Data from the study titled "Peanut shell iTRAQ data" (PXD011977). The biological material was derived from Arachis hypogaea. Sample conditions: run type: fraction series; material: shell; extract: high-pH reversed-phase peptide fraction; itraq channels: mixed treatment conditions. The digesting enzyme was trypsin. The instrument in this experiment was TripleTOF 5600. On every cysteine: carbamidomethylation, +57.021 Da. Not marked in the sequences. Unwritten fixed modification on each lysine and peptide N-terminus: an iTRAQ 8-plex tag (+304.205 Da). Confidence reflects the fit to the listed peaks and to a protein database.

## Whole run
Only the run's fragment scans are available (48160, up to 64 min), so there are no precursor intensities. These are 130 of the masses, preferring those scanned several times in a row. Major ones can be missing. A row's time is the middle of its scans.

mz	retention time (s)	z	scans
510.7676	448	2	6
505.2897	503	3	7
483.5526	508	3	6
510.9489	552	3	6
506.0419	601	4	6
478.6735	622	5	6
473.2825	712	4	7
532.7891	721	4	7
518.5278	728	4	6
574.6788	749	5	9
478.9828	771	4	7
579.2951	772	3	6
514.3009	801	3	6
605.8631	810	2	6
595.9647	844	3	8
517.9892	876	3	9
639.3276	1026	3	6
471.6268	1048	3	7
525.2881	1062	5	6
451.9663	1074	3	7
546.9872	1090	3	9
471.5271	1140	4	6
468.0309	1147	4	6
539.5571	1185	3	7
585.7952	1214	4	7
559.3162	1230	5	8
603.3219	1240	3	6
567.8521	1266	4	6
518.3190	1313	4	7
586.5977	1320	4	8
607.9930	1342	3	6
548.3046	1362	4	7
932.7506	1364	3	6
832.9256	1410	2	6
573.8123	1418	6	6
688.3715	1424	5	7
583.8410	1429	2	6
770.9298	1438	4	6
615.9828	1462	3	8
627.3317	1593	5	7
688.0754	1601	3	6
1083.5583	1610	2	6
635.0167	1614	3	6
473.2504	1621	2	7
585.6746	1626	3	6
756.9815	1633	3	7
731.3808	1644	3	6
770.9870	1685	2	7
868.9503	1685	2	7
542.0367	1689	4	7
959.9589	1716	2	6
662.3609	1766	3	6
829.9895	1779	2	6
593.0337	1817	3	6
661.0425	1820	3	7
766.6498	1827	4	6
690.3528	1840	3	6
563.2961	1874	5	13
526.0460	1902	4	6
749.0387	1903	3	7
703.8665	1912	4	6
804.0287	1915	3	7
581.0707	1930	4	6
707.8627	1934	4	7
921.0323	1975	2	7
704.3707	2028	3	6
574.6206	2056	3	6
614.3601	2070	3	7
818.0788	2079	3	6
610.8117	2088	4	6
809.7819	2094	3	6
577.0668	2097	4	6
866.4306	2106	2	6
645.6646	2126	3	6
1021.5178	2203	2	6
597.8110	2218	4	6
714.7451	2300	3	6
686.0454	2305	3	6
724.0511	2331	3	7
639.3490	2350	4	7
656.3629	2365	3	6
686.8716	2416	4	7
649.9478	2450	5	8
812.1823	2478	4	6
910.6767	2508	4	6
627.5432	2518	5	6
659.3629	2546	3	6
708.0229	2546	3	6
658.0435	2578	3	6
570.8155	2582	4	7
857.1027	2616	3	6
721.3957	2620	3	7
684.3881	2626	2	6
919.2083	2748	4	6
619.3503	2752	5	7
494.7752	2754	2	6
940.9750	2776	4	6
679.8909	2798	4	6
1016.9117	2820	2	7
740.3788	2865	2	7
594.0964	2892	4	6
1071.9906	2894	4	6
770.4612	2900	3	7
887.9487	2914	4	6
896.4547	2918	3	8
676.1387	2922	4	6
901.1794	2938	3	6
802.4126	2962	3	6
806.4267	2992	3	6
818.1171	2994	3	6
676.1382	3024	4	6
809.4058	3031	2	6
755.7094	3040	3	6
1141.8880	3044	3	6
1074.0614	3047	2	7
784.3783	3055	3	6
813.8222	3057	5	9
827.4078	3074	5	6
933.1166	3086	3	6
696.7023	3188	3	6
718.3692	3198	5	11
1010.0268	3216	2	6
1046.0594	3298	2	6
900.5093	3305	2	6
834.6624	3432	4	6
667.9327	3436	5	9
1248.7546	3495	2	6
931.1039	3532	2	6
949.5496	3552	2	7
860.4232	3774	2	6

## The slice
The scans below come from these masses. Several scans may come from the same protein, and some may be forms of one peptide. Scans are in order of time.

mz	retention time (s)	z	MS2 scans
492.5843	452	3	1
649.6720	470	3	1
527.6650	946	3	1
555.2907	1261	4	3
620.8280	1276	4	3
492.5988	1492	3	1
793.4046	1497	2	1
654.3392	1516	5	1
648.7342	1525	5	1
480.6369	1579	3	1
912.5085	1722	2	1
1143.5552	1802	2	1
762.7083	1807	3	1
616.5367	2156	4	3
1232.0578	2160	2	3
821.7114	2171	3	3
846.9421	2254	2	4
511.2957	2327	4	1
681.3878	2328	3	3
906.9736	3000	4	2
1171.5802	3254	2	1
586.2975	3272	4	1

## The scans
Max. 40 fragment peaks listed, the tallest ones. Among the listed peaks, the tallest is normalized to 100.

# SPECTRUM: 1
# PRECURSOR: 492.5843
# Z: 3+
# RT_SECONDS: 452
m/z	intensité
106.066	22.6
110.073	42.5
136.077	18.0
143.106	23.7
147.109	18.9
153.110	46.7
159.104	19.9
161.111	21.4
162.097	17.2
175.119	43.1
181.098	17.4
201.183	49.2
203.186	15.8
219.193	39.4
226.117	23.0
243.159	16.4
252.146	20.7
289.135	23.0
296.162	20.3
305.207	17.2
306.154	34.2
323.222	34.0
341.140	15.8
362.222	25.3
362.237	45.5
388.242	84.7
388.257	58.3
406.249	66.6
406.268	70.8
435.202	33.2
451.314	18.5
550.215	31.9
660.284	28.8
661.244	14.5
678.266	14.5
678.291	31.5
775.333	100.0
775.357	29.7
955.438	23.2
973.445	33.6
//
Peak assignments: 175.119 is y1+; 306.154 is y2+; 435.202 is y3+; 678.291 is y5+; 775.333 is y6+; 973.445 is y8+; 406.268 is b1+; 289.135 is y2-NH3+; 660.284 is y5-H2O+; 955.438 is y8-H2O+; 296.162 is internal PPT
Call: TPPTPQDEMR
Posterior probability: 0.99
From: phosphoenolpyruvate carboxylase (Ahy_A03g014768, A0A445DYI0)

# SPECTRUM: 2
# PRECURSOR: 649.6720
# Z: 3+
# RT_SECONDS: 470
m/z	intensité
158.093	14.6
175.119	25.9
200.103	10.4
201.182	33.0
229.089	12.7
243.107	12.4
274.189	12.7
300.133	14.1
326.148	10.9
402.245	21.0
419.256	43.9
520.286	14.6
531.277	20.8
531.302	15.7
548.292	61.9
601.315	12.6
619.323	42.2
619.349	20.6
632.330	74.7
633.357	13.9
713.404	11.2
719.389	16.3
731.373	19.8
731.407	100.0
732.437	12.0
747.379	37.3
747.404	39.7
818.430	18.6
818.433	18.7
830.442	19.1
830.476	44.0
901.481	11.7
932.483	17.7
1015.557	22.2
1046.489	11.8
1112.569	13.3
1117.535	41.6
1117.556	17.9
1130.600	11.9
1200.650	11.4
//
Peak assignments: 175.119 is y1+; 274.189 is y2+; 402.245 is y3+; 632.330 is y5+; 731.407 is y6+; 830.476 is y7+; 1015.557 is y9+; 1200.650 is y12+; 419.256 is b1+; 548.292 is b2+; 747.404 is b4+; 818.430 is b5+; 932.483 is b7+; 1117.556 is b9+; 158.093 is y1-NH3+; 713.404 is y6-H2O+; 1112.569 is y11-NH3+; 531.277 is b2-NH3+; 601.315 is b3-H2O+; 200.103 is internal AQ; 243.107 is internal GNA; 300.133 is internal AGGN
Call: NEAQAGGNAVVTEQVR
Posterior probability: 0.99
From: Zinc finger ZPR1-type domain-containing protein (Ahy_A04g020243, A0A445DHB3)

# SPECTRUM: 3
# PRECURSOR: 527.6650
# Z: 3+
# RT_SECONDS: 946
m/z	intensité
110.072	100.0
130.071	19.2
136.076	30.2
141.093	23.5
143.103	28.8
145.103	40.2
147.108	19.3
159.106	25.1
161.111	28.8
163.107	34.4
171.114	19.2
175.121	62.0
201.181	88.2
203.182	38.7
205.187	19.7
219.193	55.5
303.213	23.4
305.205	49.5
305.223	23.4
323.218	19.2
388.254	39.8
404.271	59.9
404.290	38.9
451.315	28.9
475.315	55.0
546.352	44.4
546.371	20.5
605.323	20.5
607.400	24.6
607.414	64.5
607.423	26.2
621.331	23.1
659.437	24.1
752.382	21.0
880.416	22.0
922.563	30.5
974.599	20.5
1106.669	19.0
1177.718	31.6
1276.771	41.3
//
Peak assignments: 175.121 is y1+; 607.423 is y2+; 922.563 is y5+; 1106.669 is y7+; 1177.718 is y8+; 475.315 is b2+; 546.352 is b3+; 659.437 is b4+; 974.599 is b7+
Call: VAAIVTDKR
Posterior probability: 0.99
From: Aldose 1-epimerase (Ahy_B10g105459, A0A444X861)

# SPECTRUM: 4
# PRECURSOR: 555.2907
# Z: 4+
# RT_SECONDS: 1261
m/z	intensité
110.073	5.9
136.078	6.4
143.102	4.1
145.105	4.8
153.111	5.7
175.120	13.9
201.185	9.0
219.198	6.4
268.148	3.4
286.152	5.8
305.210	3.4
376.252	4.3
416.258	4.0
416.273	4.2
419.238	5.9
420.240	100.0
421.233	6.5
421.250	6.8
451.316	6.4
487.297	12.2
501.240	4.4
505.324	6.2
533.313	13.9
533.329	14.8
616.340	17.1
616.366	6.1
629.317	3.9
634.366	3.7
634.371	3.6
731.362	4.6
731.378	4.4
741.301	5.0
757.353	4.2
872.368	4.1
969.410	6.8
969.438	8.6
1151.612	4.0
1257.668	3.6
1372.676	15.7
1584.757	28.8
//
Peak assignments: 175.120 is y1+; 416.258 is y3+; 487.297 is y4+; 616.340 is y5+; 731.362 is y6+; 1257.668 is y10+; 1372.676 is y11+; 1584.757 is y13+; 420.240 is b1+; 533.329 is b2+; 634.371 is b3+; 286.152 is y2-NH3+; 616.366 is b3-H2O+; 505.324 is a2+; 305.210 is tag ion
Call: DITPDDRQELDEALQR
Posterior probability: 0.90
From: a variant or close relative of phosphoenolpyruvate carboxylase (Ahy_A03g014768, A0A445DYI0)

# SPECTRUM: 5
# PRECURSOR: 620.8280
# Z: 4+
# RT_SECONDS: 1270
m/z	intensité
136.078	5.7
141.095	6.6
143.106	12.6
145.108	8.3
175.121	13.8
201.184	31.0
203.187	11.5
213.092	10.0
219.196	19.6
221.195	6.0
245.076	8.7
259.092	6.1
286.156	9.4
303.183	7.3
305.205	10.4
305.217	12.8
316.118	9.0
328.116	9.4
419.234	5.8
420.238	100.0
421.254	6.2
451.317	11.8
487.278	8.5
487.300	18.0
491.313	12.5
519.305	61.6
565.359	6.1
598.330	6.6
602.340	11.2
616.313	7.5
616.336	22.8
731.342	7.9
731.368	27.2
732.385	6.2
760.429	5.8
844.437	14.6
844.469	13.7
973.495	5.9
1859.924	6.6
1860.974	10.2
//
Peak assignments: 175.121 is y1+; 303.183 is y2+; 487.300 is y4+; 616.336 is y5+; 731.368 is y6+; 844.437 is y7+; 973.495 is y8+; 1860.974 is y13+; 420.238 is b1+; 519.305 is b2+; 286.156 is y2-NH3+; 598.330 is y5-H2O+; 602.340 is b3-H2O+; 491.313 is a2+; 245.076 is internal DE; 328.116 is internal PDD
Call: DVTPDDKQELDEALQR
Posterior probability: 0.99
From: phosphoenolpyruvate carboxylase (Ahy_A03g014768, A0A445DYI0)

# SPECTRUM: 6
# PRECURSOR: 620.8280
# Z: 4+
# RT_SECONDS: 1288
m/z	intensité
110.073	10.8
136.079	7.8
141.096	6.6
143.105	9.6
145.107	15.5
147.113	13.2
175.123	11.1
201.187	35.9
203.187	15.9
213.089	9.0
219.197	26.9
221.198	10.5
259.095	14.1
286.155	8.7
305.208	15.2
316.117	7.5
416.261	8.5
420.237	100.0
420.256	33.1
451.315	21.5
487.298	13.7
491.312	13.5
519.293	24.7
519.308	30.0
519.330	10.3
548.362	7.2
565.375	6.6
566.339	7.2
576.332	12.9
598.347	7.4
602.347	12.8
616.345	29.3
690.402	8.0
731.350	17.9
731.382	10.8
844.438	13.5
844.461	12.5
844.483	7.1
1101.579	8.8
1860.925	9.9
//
The same precursor as scan 5 and at about the same time. Recurring here: scan 5's b1+, b2+, y4+, y5+ and y6+.
Peak assignments: 416.261 is y3+; 487.298 is y4+; 616.345 is y5+; 731.382 is y6+; 844.461 is y7+; 1860.925 is y13+; 420.237 is b1+; 519.308 is b2+; 286.155 is y2-NH3+; 602.347 is b3-H2O+; 491.312 is a2+
Call: DVTPDDKQELDEALQR
Posterior probability: 0.99
From: phosphoenolpyruvate carboxylase (Ahy_A03g014768, A0A445DYI0)

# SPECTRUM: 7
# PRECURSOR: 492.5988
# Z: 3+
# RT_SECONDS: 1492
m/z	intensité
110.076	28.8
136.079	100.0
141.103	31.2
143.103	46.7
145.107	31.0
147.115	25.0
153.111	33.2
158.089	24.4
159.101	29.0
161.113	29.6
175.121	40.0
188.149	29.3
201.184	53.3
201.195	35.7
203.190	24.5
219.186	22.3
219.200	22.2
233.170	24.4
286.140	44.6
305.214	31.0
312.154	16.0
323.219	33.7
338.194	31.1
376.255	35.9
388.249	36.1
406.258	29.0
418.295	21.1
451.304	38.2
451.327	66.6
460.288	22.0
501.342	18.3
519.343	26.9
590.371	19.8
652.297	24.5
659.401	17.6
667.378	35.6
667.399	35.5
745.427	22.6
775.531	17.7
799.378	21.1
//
Peak assignments: 175.121 is y1+; 652.297 is y5+; 799.378 is y6+; 406.258 is b1+; 519.343 is b2+; 590.371 is b3+; 501.342 is b2-H2O+; 659.401 is b4-H2O+; 136.079 is imm. Y; 305.214 is tag ion
Call: TLASFAQDYR
Posterior probability: 0.90
From: Exocyst complex component Sec8 (Ahy_B09g098885, A0A444XSD6)

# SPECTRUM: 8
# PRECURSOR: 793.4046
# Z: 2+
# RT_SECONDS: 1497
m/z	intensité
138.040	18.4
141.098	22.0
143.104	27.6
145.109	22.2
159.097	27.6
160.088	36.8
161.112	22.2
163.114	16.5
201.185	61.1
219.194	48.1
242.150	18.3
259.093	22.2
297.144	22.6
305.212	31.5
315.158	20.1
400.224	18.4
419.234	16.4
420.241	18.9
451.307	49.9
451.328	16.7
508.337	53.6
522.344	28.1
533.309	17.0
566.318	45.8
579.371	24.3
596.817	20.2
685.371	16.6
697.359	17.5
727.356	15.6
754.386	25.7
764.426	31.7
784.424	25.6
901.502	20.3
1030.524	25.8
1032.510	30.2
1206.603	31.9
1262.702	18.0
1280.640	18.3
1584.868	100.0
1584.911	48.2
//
Peak assignments: none
Call: not identified

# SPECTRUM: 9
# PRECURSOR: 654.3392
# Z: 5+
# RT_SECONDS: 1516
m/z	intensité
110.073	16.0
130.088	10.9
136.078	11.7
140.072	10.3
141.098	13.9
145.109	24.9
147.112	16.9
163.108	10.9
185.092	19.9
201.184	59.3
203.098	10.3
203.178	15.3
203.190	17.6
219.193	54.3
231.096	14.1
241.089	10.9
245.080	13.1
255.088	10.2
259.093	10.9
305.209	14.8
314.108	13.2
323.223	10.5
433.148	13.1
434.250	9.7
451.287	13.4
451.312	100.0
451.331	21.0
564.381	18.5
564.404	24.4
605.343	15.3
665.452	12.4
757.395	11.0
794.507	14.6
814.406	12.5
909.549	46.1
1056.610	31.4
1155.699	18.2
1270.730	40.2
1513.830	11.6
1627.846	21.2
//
Peak assignments: 451.312 is y1+; 564.404 is y2+; 665.452 is y3+; 794.507 is y4+; 909.549 is b3+; 1056.610 is b4+; 1155.699 is b5+; 1270.730 is b6+; 1513.830 is b8+; 757.395 is b8++; 1627.846 is b9+; 231.096 is internal TE; 259.093 is internal EE
Call: KGDFVDENNATTESDIEETLK
Posterior probability: 0.99
From: a variant or close relative of phosphoenolpyruvate carboxylase (Ahy_A03g014768, A0A445DYI0)

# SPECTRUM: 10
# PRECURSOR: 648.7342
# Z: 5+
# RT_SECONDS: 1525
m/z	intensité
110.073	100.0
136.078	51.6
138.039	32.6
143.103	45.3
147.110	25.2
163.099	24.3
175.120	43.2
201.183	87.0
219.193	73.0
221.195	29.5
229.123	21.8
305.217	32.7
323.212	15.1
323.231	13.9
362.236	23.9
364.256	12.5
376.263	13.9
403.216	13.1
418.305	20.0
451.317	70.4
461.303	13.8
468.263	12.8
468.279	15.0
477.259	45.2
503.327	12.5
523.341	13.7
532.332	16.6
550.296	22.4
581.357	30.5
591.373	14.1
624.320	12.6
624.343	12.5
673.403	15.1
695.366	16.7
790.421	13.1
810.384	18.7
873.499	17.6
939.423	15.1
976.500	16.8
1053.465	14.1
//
Peak assignments: 451.317 is y1+; 362.236 is b1+; 477.259 is b2+; 624.320 is b3+; 695.366 is b4+; 810.384 is b5+; 939.423 is b6+; 1053.465 is b7+
Call: GDFADENNATTESDIEETLKK
Posterior probability: 0.90
From: phosphoenolpyruvate carboxylase (Ahy_A03g014768, A0A445DYI0)

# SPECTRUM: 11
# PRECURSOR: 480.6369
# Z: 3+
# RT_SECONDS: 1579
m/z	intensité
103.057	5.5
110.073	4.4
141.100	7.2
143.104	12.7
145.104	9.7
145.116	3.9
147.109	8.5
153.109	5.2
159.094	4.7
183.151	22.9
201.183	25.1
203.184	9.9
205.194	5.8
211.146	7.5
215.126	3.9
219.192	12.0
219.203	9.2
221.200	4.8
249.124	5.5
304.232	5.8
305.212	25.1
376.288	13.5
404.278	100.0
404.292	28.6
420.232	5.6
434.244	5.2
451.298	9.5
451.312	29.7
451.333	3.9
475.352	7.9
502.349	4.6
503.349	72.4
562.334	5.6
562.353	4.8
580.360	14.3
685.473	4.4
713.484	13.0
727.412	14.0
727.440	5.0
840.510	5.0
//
Peak assignments: 451.312 is y1+; 580.360 is y2+; 840.510 is y4+; 404.278 is b1+; 503.349 is b2+; 713.484 is b4+; 562.353 is y2-H2O+; 376.288 is a1+; 475.352 is a2+; 305.212 is tag ion
Call: VVPLFEK
Posterior probability: 0.99
From: phosphoenolpyruvate carboxylase (Ahy_A03g014768, A0A445DYI0)

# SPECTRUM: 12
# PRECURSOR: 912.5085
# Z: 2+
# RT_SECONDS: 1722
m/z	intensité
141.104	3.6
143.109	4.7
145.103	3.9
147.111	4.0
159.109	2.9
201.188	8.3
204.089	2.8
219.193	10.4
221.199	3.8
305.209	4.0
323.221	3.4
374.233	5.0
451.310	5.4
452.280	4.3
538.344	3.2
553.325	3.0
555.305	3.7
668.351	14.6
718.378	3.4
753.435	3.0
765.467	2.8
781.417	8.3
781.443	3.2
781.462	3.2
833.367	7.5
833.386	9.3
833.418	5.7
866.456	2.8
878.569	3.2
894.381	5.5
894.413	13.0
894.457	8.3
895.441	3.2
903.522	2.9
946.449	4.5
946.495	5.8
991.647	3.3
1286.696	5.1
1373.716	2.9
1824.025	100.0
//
Peak assignments: 451.310 is y1+; 538.344 is y2+; 765.467 is y4+; 878.569 is y5+; 991.647 is y6+; 555.305 is b2+; 718.378 is b3+; 833.386 is b4+; 946.495 is b5+; 1286.696 is b8+; 1373.716 is b9+; 903.522 is p-H2O++; 1824.025 is p+; 305.209 is tag ion
Call: SYYDILQVSK
Posterior probability: 0.99
From: DnaJ protein ERDJ3B (Ahy_A06g027099, A0A445CMM2)

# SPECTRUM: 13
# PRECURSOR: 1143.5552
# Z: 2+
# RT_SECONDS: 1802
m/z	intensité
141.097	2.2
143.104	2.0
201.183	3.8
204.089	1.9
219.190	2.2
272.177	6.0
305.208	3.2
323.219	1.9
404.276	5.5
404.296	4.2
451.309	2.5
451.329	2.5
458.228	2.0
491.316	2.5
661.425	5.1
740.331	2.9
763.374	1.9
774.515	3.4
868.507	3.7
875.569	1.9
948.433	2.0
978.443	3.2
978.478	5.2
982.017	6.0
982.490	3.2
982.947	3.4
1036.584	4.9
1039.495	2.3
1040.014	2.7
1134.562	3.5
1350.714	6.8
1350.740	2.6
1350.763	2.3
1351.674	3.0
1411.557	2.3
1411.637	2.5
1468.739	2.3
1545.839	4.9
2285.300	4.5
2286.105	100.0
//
Peak assignments: 272.177 is y2+; 458.228 is y4+; 763.374 is y7+; 978.478 is y9+; 404.276 is b1+; 491.316 is b2+; 661.425 is b4+; 774.515 is b5+; 875.569 is b6+; 1134.562 is p-H2O++
Call: VSGLLTGCTDSQGFTGEPR
Posterior probability: 0.90
From: Peptidase A1 domain-containing protein (Ahy_A04g021276, A0A445DK78)

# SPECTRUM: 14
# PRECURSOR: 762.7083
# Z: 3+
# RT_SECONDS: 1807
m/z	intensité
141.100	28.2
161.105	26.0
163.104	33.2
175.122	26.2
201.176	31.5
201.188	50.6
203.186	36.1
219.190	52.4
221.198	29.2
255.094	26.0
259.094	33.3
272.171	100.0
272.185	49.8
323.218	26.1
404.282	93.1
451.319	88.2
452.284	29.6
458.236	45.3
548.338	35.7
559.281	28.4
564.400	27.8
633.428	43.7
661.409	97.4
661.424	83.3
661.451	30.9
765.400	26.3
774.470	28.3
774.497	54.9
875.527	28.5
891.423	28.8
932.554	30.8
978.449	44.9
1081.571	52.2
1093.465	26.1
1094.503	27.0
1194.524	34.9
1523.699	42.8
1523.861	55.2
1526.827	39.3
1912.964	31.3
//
The same neutral mass as scan 13, at another charge and at about the same time. The peaks in common include that scan's b1+, b4+, b5+, y2+ and y4+.
Peak assignments: 175.122 is y1+; 272.171 is y2+; 458.236 is y4+; 559.281 is y5+; 891.423 is y8+; 978.449 is y9+; 1194.524 is y11+; 404.282 is b1+; 548.338 is b3+; 661.424 is b4+; 774.497 is b5+; 932.554 is b7+
Call: VSGLLTGCTDSQGFTGEPR
Posterior probability: 0.99
From: Peptidase A1 domain-containing protein (Ahy_A04g021276, A0A445DK78)

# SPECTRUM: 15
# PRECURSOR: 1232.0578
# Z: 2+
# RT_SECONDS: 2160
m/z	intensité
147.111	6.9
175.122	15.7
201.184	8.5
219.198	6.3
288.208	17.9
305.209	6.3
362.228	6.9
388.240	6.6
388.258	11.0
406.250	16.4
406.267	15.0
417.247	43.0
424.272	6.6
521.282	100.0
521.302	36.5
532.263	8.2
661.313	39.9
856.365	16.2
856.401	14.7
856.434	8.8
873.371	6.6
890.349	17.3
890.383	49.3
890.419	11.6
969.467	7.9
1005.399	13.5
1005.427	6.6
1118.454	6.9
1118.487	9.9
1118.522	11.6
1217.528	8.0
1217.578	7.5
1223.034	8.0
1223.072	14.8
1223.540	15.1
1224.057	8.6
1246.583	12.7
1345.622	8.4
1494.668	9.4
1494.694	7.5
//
Peak assignments: 175.122 is y1+; 288.208 is y2+; 417.247 is y3+; 532.263 is y4+; 661.313 is y5+; 890.383 is y7+; 1005.399 is y8+; 1118.487 is y9+; 1217.578 is y10+; 1494.668 is y12+; 406.267 is b1+; 521.282 is b2+; 856.401 is b5+; 969.467 is b6+; 1246.583 is b8+; 873.371 is y7-NH3+; 1223.072 is p-H2O++; 1223.540 is p-NH3++
Call: TN(+0.98)GYDINYVLDNDEDEIR
Posterior probability: 0.98
From: Aldose 1-epimerase (Ahy_B10g105459, A0A444X861)

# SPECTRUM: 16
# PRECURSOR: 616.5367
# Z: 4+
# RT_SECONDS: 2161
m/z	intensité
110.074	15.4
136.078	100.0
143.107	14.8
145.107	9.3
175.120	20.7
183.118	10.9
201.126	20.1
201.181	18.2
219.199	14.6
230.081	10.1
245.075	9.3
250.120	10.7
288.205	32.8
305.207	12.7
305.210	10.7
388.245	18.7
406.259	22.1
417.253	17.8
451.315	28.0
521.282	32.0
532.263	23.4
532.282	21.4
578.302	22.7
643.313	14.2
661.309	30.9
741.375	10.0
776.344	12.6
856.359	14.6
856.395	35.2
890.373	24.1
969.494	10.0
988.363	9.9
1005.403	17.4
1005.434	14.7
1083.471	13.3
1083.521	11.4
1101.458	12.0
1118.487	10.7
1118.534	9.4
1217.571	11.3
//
The same neutral mass as scan 15, at another charge and at about the same time. The peaks in common include that scan's y2+, y3+, y4+, y5+, y7+, y8+, y9+ and y10+.
Peak assignments: 175.120 is y1+; 288.205 is y2+; 417.253 is y3+; 532.263 is y4+; 661.309 is y5+; 776.344 is y6+; 890.373 is y7+; 1005.403 is y8+; 1118.487 is y9+; 1217.571 is y10+; 406.259 is b1+; 521.282 is b2+; 578.302 is b3+; 741.375 is b4+; 856.395 is b5+; 969.494 is b6+; 1083.521 is b7+; 643.313 is y5-H2O+; 1101.458 is y9-NH3+; 245.075 is internal DE; 136.078 is imm. Y; 305.210 is tag ion
Call: TN(+0.98)GYDINYVLDNDEDEIR
Posterior probability: 0.99
From: Aldose 1-epimerase (Ahy_B10g105459, A0A444X861)

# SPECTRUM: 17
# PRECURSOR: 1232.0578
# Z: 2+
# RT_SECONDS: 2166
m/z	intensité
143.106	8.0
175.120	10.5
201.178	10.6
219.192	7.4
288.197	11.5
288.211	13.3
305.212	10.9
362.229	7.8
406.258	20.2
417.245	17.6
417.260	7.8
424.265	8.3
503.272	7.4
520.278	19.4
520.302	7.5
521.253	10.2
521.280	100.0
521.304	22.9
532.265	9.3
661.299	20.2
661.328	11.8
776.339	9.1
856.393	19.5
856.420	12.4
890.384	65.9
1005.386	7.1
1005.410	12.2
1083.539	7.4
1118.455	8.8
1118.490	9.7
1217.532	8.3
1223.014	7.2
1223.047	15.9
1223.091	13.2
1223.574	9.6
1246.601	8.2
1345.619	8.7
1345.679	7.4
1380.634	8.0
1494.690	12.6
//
The same precursor as scan 15 and at about the same time. Recurring here: that scan's y1+, y3+, y4+, y5+, y7+, y8+, y9+ and y12+.
Peak assignments: 175.120 is y1+; 417.245 is y3+; 532.265 is y4+; 661.328 is y5+; 776.339 is y6+; 890.384 is y7+; 1005.410 is y8+; 1118.490 is y9+; 1380.634 is y11+; 1494.690 is y12+; 406.258 is b1+; 521.280 is b2+; 856.393 is b5+; 1083.539 is b7+; 1246.601 is b8+; 1345.679 is b9+; 503.272 is b2-H2O+; 1223.091 is p-H2O++; 1223.574 is p-NH3++; 305.212 is tag ion
Call: TN(+0.98)GYDINYVLDNDEDEIR
Posterior probability: 0.95
From: Aldose 1-epimerase (Ahy_B10g105459, A0A444X861)

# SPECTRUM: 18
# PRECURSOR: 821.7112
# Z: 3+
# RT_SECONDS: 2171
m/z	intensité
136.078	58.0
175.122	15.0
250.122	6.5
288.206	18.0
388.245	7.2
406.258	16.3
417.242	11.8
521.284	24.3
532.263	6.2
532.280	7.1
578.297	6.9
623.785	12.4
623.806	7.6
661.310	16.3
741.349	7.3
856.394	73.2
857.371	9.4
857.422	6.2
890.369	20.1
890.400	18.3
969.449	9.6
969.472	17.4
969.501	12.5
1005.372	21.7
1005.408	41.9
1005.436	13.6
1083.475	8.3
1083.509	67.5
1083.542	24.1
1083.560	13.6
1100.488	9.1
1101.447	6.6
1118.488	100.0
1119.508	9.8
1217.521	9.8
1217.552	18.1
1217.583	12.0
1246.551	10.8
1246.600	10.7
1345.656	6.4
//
The same neutral mass as scan 16, in a different charge state and at about the same time. Recurring here: that scan's b7+, y1+, y2+, y3+, y5+, y8+, y9+ and y10+.
Peak assignments: 175.122 is y1+; 288.206 is y2+; 417.242 is y3+; 532.280 is y4+; 661.310 is y5+; 890.400 is y7+; 1005.408 is y8+; 1118.488 is y9+; 1217.552 is y10+; 406.258 is b1+; 521.284 is b2+; 578.297 is b3+; 856.394 is b5+; 969.472 is b6+; 1083.542 is b7+; 1246.600 is b8+; 1345.656 is b9+; 1100.488 is y9-H2O+; 1101.447 is y9-NH3+; 136.078 is imm. Y
Call: TN(+0.98)GYDINYVLDNDEDEIR
Posterior probability: 0.99
From: Aldose 1-epimerase (Ahy_B10g105459, A0A444X861)

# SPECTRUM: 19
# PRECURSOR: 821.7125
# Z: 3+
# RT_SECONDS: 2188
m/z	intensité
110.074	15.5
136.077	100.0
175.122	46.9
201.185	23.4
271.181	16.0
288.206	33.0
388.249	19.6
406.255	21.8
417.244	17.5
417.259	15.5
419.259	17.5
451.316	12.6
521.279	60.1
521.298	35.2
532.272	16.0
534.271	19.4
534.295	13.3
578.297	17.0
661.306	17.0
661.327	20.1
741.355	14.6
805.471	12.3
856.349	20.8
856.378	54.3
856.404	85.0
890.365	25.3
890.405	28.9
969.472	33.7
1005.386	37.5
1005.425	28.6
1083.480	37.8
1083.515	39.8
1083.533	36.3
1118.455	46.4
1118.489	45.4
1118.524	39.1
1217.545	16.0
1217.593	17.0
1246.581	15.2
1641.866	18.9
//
The same neutral mass as scan 16, at another charge and at about the same time. The peaks in common include that scan's y2+, y3+, y4+, y5+, y7+, y8+, y9+ and y10+.
Peak assignments: 175.122 is y1+; 288.206 is y2+; 417.244 is y3+; 532.272 is y4+; 661.306 is y5+; 890.365 is y7+; 1005.425 is y8+; 1118.489 is y9+; 1217.545 is y10+; 406.255 is b1+; 521.279 is b2+; 578.297 is b3+; 741.355 is b4+; 856.404 is b5+; 969.472 is b6+; 1083.533 is b7+; 1246.581 is b8+; 271.181 is y2-NH3+; 136.077 is imm. Y
Call: TN(+0.98)GYDINYVLDNDEDEIR
Posterior probability: 0.99
From: Aldose 1-epimerase (Ahy_B10g105459, A0A444X861)

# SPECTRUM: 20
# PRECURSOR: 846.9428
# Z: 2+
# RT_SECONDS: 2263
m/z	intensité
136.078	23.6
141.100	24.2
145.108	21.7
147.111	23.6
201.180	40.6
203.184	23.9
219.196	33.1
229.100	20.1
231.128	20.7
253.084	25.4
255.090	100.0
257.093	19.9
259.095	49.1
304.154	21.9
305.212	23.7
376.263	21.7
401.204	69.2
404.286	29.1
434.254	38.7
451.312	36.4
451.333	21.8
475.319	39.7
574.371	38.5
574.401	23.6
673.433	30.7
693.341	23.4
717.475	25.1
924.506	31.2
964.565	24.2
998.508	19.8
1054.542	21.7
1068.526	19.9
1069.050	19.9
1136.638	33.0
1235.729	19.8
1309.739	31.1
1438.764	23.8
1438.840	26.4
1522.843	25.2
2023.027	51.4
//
Peak assignments: none
Call: no reliable match

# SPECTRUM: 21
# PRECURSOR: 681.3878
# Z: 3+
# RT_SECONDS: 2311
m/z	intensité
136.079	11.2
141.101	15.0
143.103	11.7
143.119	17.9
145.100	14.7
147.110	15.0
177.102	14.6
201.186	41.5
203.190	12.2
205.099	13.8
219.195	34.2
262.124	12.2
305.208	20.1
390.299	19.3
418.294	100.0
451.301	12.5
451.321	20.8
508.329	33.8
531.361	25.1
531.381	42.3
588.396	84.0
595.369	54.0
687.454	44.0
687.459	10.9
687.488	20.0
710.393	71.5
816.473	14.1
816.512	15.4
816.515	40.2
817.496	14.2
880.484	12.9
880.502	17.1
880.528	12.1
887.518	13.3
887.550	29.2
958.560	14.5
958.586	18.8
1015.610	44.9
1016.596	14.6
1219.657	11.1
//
Peak assignments: 451.321 is y1+; 595.369 is y3+; 710.393 is y4+; 880.502 is y6+; 418.294 is b1+; 531.381 is b2+; 588.396 is b3+; 687.459 is b4+; 816.512 is b5+; 887.550 is b6+; 958.586 is b7+; 1015.610 is b8+; 390.299 is a1+
Call: LIGVEAAGFGLDSGK
Posterior probability: 0.99
From: Tryptophan synthase (Ahy_B01g051495, A0A445ALZ9)

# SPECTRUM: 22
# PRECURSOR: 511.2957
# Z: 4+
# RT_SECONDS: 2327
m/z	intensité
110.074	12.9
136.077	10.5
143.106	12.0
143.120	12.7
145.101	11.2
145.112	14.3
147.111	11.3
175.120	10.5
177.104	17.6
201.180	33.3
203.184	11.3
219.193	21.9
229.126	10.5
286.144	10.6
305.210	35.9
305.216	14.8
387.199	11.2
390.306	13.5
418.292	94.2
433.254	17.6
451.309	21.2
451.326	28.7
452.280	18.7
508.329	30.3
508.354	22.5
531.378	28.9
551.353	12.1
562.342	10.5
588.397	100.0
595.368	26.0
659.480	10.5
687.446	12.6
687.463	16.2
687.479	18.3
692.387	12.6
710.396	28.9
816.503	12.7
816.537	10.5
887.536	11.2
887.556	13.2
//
The same neutral mass as scan 21, in a different charge state and at about the same time. Recurring here: that scan's b2+, b3+, b4+, b5+, b6+, y1+, y3+ and y4+.
Peak assignments: 451.326 is y1+; 508.329 is y2+; 595.368 is y3+; 710.396 is y4+; 418.292 is b1+; 531.378 is b2+; 588.397 is b3+; 687.463 is b4+; 816.503 is b5+; 887.556 is b6+; 692.387 is y4-H2O+; 390.306 is a1+; 305.210 is tag ion
Call: LIGVEAAGFGLDSGK
Posterior probability: 0.99
From: Tryptophan synthase (Ahy_B01g051495, A0A445ALZ9)

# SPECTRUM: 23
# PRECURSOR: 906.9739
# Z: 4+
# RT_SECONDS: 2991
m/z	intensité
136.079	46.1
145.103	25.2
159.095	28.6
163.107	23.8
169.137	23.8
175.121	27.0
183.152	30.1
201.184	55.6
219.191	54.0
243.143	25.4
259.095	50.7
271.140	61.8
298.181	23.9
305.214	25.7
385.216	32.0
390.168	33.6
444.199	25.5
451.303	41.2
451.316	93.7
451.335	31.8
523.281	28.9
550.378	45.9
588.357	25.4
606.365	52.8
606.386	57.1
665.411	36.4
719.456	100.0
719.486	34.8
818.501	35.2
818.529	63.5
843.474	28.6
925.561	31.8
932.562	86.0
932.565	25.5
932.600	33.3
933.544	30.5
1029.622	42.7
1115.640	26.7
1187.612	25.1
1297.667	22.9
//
Peak assignments: 451.316 is y1+; 550.378 is y2+; 665.411 is y3+; 925.561 is y5+; 719.456 is b4+; 818.529 is b5+; 932.565 is b6+; 1029.622 is b7+; 588.357 is b3-H2O+; 305.214 is tag ion
Call: TSIIVNPVSTAPISSEGEASYEYFIDVK
Posterior probability: 0.90
From: Peptidase A1 domain-containing protein (Ahy_A04g021276, A0A445DK78)

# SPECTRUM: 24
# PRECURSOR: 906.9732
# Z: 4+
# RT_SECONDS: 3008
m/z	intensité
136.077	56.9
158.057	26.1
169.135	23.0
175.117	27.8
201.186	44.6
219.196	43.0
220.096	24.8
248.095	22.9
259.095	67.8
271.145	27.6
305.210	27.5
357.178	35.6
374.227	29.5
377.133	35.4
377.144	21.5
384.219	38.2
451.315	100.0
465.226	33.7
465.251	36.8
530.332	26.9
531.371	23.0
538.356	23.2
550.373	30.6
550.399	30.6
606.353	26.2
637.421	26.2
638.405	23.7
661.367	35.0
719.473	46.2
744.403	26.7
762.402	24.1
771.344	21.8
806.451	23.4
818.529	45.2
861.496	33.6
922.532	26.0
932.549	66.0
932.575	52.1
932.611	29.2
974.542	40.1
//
The same precursor as scan 23 and at about the same time. The peaks in common include that scan's b5+, b6+ and y1+.
Peak assignments: 451.315 is y1+; 719.473 is b4+; 818.529 is b5+; 932.575 is b6+; 357.178 is internal STAP; 136.077 is imm. Y; 305.210 is tag ion
Call: TSIIVNPVSTAPISSEGEASYEYFIDVK
Posterior probability: 0.60
From: Peptidase A1 domain-containing protein (Ahy_A04g021276, A0A445DK78), if the peptide is right

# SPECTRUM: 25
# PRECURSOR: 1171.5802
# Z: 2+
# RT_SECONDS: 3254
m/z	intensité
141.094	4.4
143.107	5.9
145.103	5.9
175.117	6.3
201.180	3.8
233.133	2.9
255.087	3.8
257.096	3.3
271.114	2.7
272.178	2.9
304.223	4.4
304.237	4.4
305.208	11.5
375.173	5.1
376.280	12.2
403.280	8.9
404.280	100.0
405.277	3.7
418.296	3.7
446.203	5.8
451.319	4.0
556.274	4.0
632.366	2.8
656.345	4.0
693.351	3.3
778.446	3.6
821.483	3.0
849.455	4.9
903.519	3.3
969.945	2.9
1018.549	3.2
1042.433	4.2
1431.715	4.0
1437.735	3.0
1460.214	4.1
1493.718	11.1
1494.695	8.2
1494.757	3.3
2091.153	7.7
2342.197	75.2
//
Peak assignments: 175.117 is y1+; 1042.433 is y9+; 1493.718 is y13+; 969.945 is y17++; 404.280 is b1+; 778.446 is b4+; 376.280 is a1+; 446.203 is internal PYNA; 305.208 is tag ion
Call: VPYNAPLIQFSSWMGGDR
Posterior probability: 0.90
From: phosphoenolpyruvate carboxylase (Ahy_A03g014768, A0A445DYI0)

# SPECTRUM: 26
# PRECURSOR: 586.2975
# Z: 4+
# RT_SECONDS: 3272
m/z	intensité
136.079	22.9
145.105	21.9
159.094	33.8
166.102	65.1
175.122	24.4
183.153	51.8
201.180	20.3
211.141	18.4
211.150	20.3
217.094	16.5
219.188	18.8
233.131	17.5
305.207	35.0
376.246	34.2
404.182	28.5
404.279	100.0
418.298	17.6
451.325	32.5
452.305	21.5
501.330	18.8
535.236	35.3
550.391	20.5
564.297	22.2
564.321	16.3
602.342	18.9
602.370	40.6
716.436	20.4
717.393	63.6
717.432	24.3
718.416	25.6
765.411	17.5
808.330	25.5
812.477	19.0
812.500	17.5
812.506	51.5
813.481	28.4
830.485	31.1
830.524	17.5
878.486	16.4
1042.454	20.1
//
The same neutral mass as scan 25, in a different charge state and at about the same time. The peaks in common include scan 25's b1+, y1+ and y9+.
Peak assignments: 175.122 is y1+; 404.182 is y4+; 535.236 is y5+; 808.330 is y7+; 1042.454 is y9+; 404.279 is b1+; 501.330 is b2+; 159.094 is imm. W
Call: VPYNAPLIQFSSWMGGDR
Posterior probability: 0.90
From: phosphoenolpyruvate carboxylase (Ahy_A03g014768, A0A445DYI0)

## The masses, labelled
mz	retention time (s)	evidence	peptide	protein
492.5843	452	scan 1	TPPTPQDEMR	phosphoenolpyruvate carboxylase (A0A445DYI0)
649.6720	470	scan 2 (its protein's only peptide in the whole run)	NEAQAGGNAVVTEQVR	Zinc finger ZPR1-type domain-containing protein (A0A445DHB3) (rests on one peptide)
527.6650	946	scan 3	VAAIVTDKR	Aldose 1-epimerase (A0A444X861)
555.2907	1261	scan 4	DITPDDRQELDEALQR	a variant or close relative of phosphoenolpyruvate carboxylase (A0A445DYI0)
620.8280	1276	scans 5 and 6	DVTPDDKQELDEALQR	phosphoenolpyruvate carboxylase (A0A445DYI0)
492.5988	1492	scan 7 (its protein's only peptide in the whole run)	TLASFAQDYR	Exocyst complex component Sec8 (A0A444XSD6) (rests on one peptide)
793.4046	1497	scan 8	no label	-
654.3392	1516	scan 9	KGDFVDENNATTESDIEETLK	a variant or close relative of phosphoenolpyruvate carboxylase (A0A445DYI0)
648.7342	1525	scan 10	GDFADENNATTESDIEETLKK	phosphoenolpyruvate carboxylase (A0A445DYI0)
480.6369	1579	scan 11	VVPLFEK	phosphoenolpyruvate carboxylase (A0A445DYI0)
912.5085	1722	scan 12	SYYDILQVSK	DnaJ protein ERDJ3B (A0A445CMM2)
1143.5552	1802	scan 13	VSGLLTGCTDSQGFTGEPR	Peptidase A1 domain-containing protein (A0A445DK78)
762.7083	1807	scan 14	VSGLLTGCTDSQGFTGEPR	Peptidase A1 domain-containing protein (A0A445DK78)
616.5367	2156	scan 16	TN(+0.98)GYDINYVLDNDEDEIR	Aldose 1-epimerase (A0A444X861)
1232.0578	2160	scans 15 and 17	TN(+0.98)GYDINYVLDNDEDEIR	Aldose 1-epimerase (A0A444X861)
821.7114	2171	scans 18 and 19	TN(+0.98)GYDINYVLDNDEDEIR	Aldose 1-epimerase (A0A444X861)
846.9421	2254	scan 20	no label	-
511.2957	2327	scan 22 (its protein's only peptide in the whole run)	LIGVEAAGFGLDSGK	Tryptophan synthase (A0A445ALZ9) (rests on one peptide)
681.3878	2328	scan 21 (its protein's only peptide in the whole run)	LIGVEAAGFGLDSGK	Tryptophan synthase (A0A445ALZ9) (rests on one peptide)
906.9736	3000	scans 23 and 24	TSIIVNPVSTAPISSEGEASYEYFIDVK	Peptidase A1 domain-containing protein (A0A445DK78)
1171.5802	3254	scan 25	VPYNAPLIQFSSWMGGDR	phosphoenolpyruvate carboxylase (A0A445DYI0)
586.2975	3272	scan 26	VPYNAPLIQFSSWMGGDR	phosphoenolpyruvate carboxylase (A0A445DYI0)

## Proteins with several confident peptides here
- Scans 1, 4, 5, 6, 9, 10, 11, 25 and 26: 7 peptides of phosphoenolpyruvate carboxylase (Ahy_A03g014768, A0A445DYI0) or of its close relatives.
- Scans 3, 15, 16, 17, 18 and 19: 2 peptides of Aldose 1-epimerase (Ahy_B10g105459, A0A444X861). These scans cover residues 280-288 and 652-669 of its 797 residues.
- Scans 13, 14 and 23: 2 peptides of Peptidase A1 domain-containing protein (Ahy_A04g021276, A0A445DK78). These scans cover residues 139-157 and 230-257 of its 425 residues. Scan 24 may belong here too.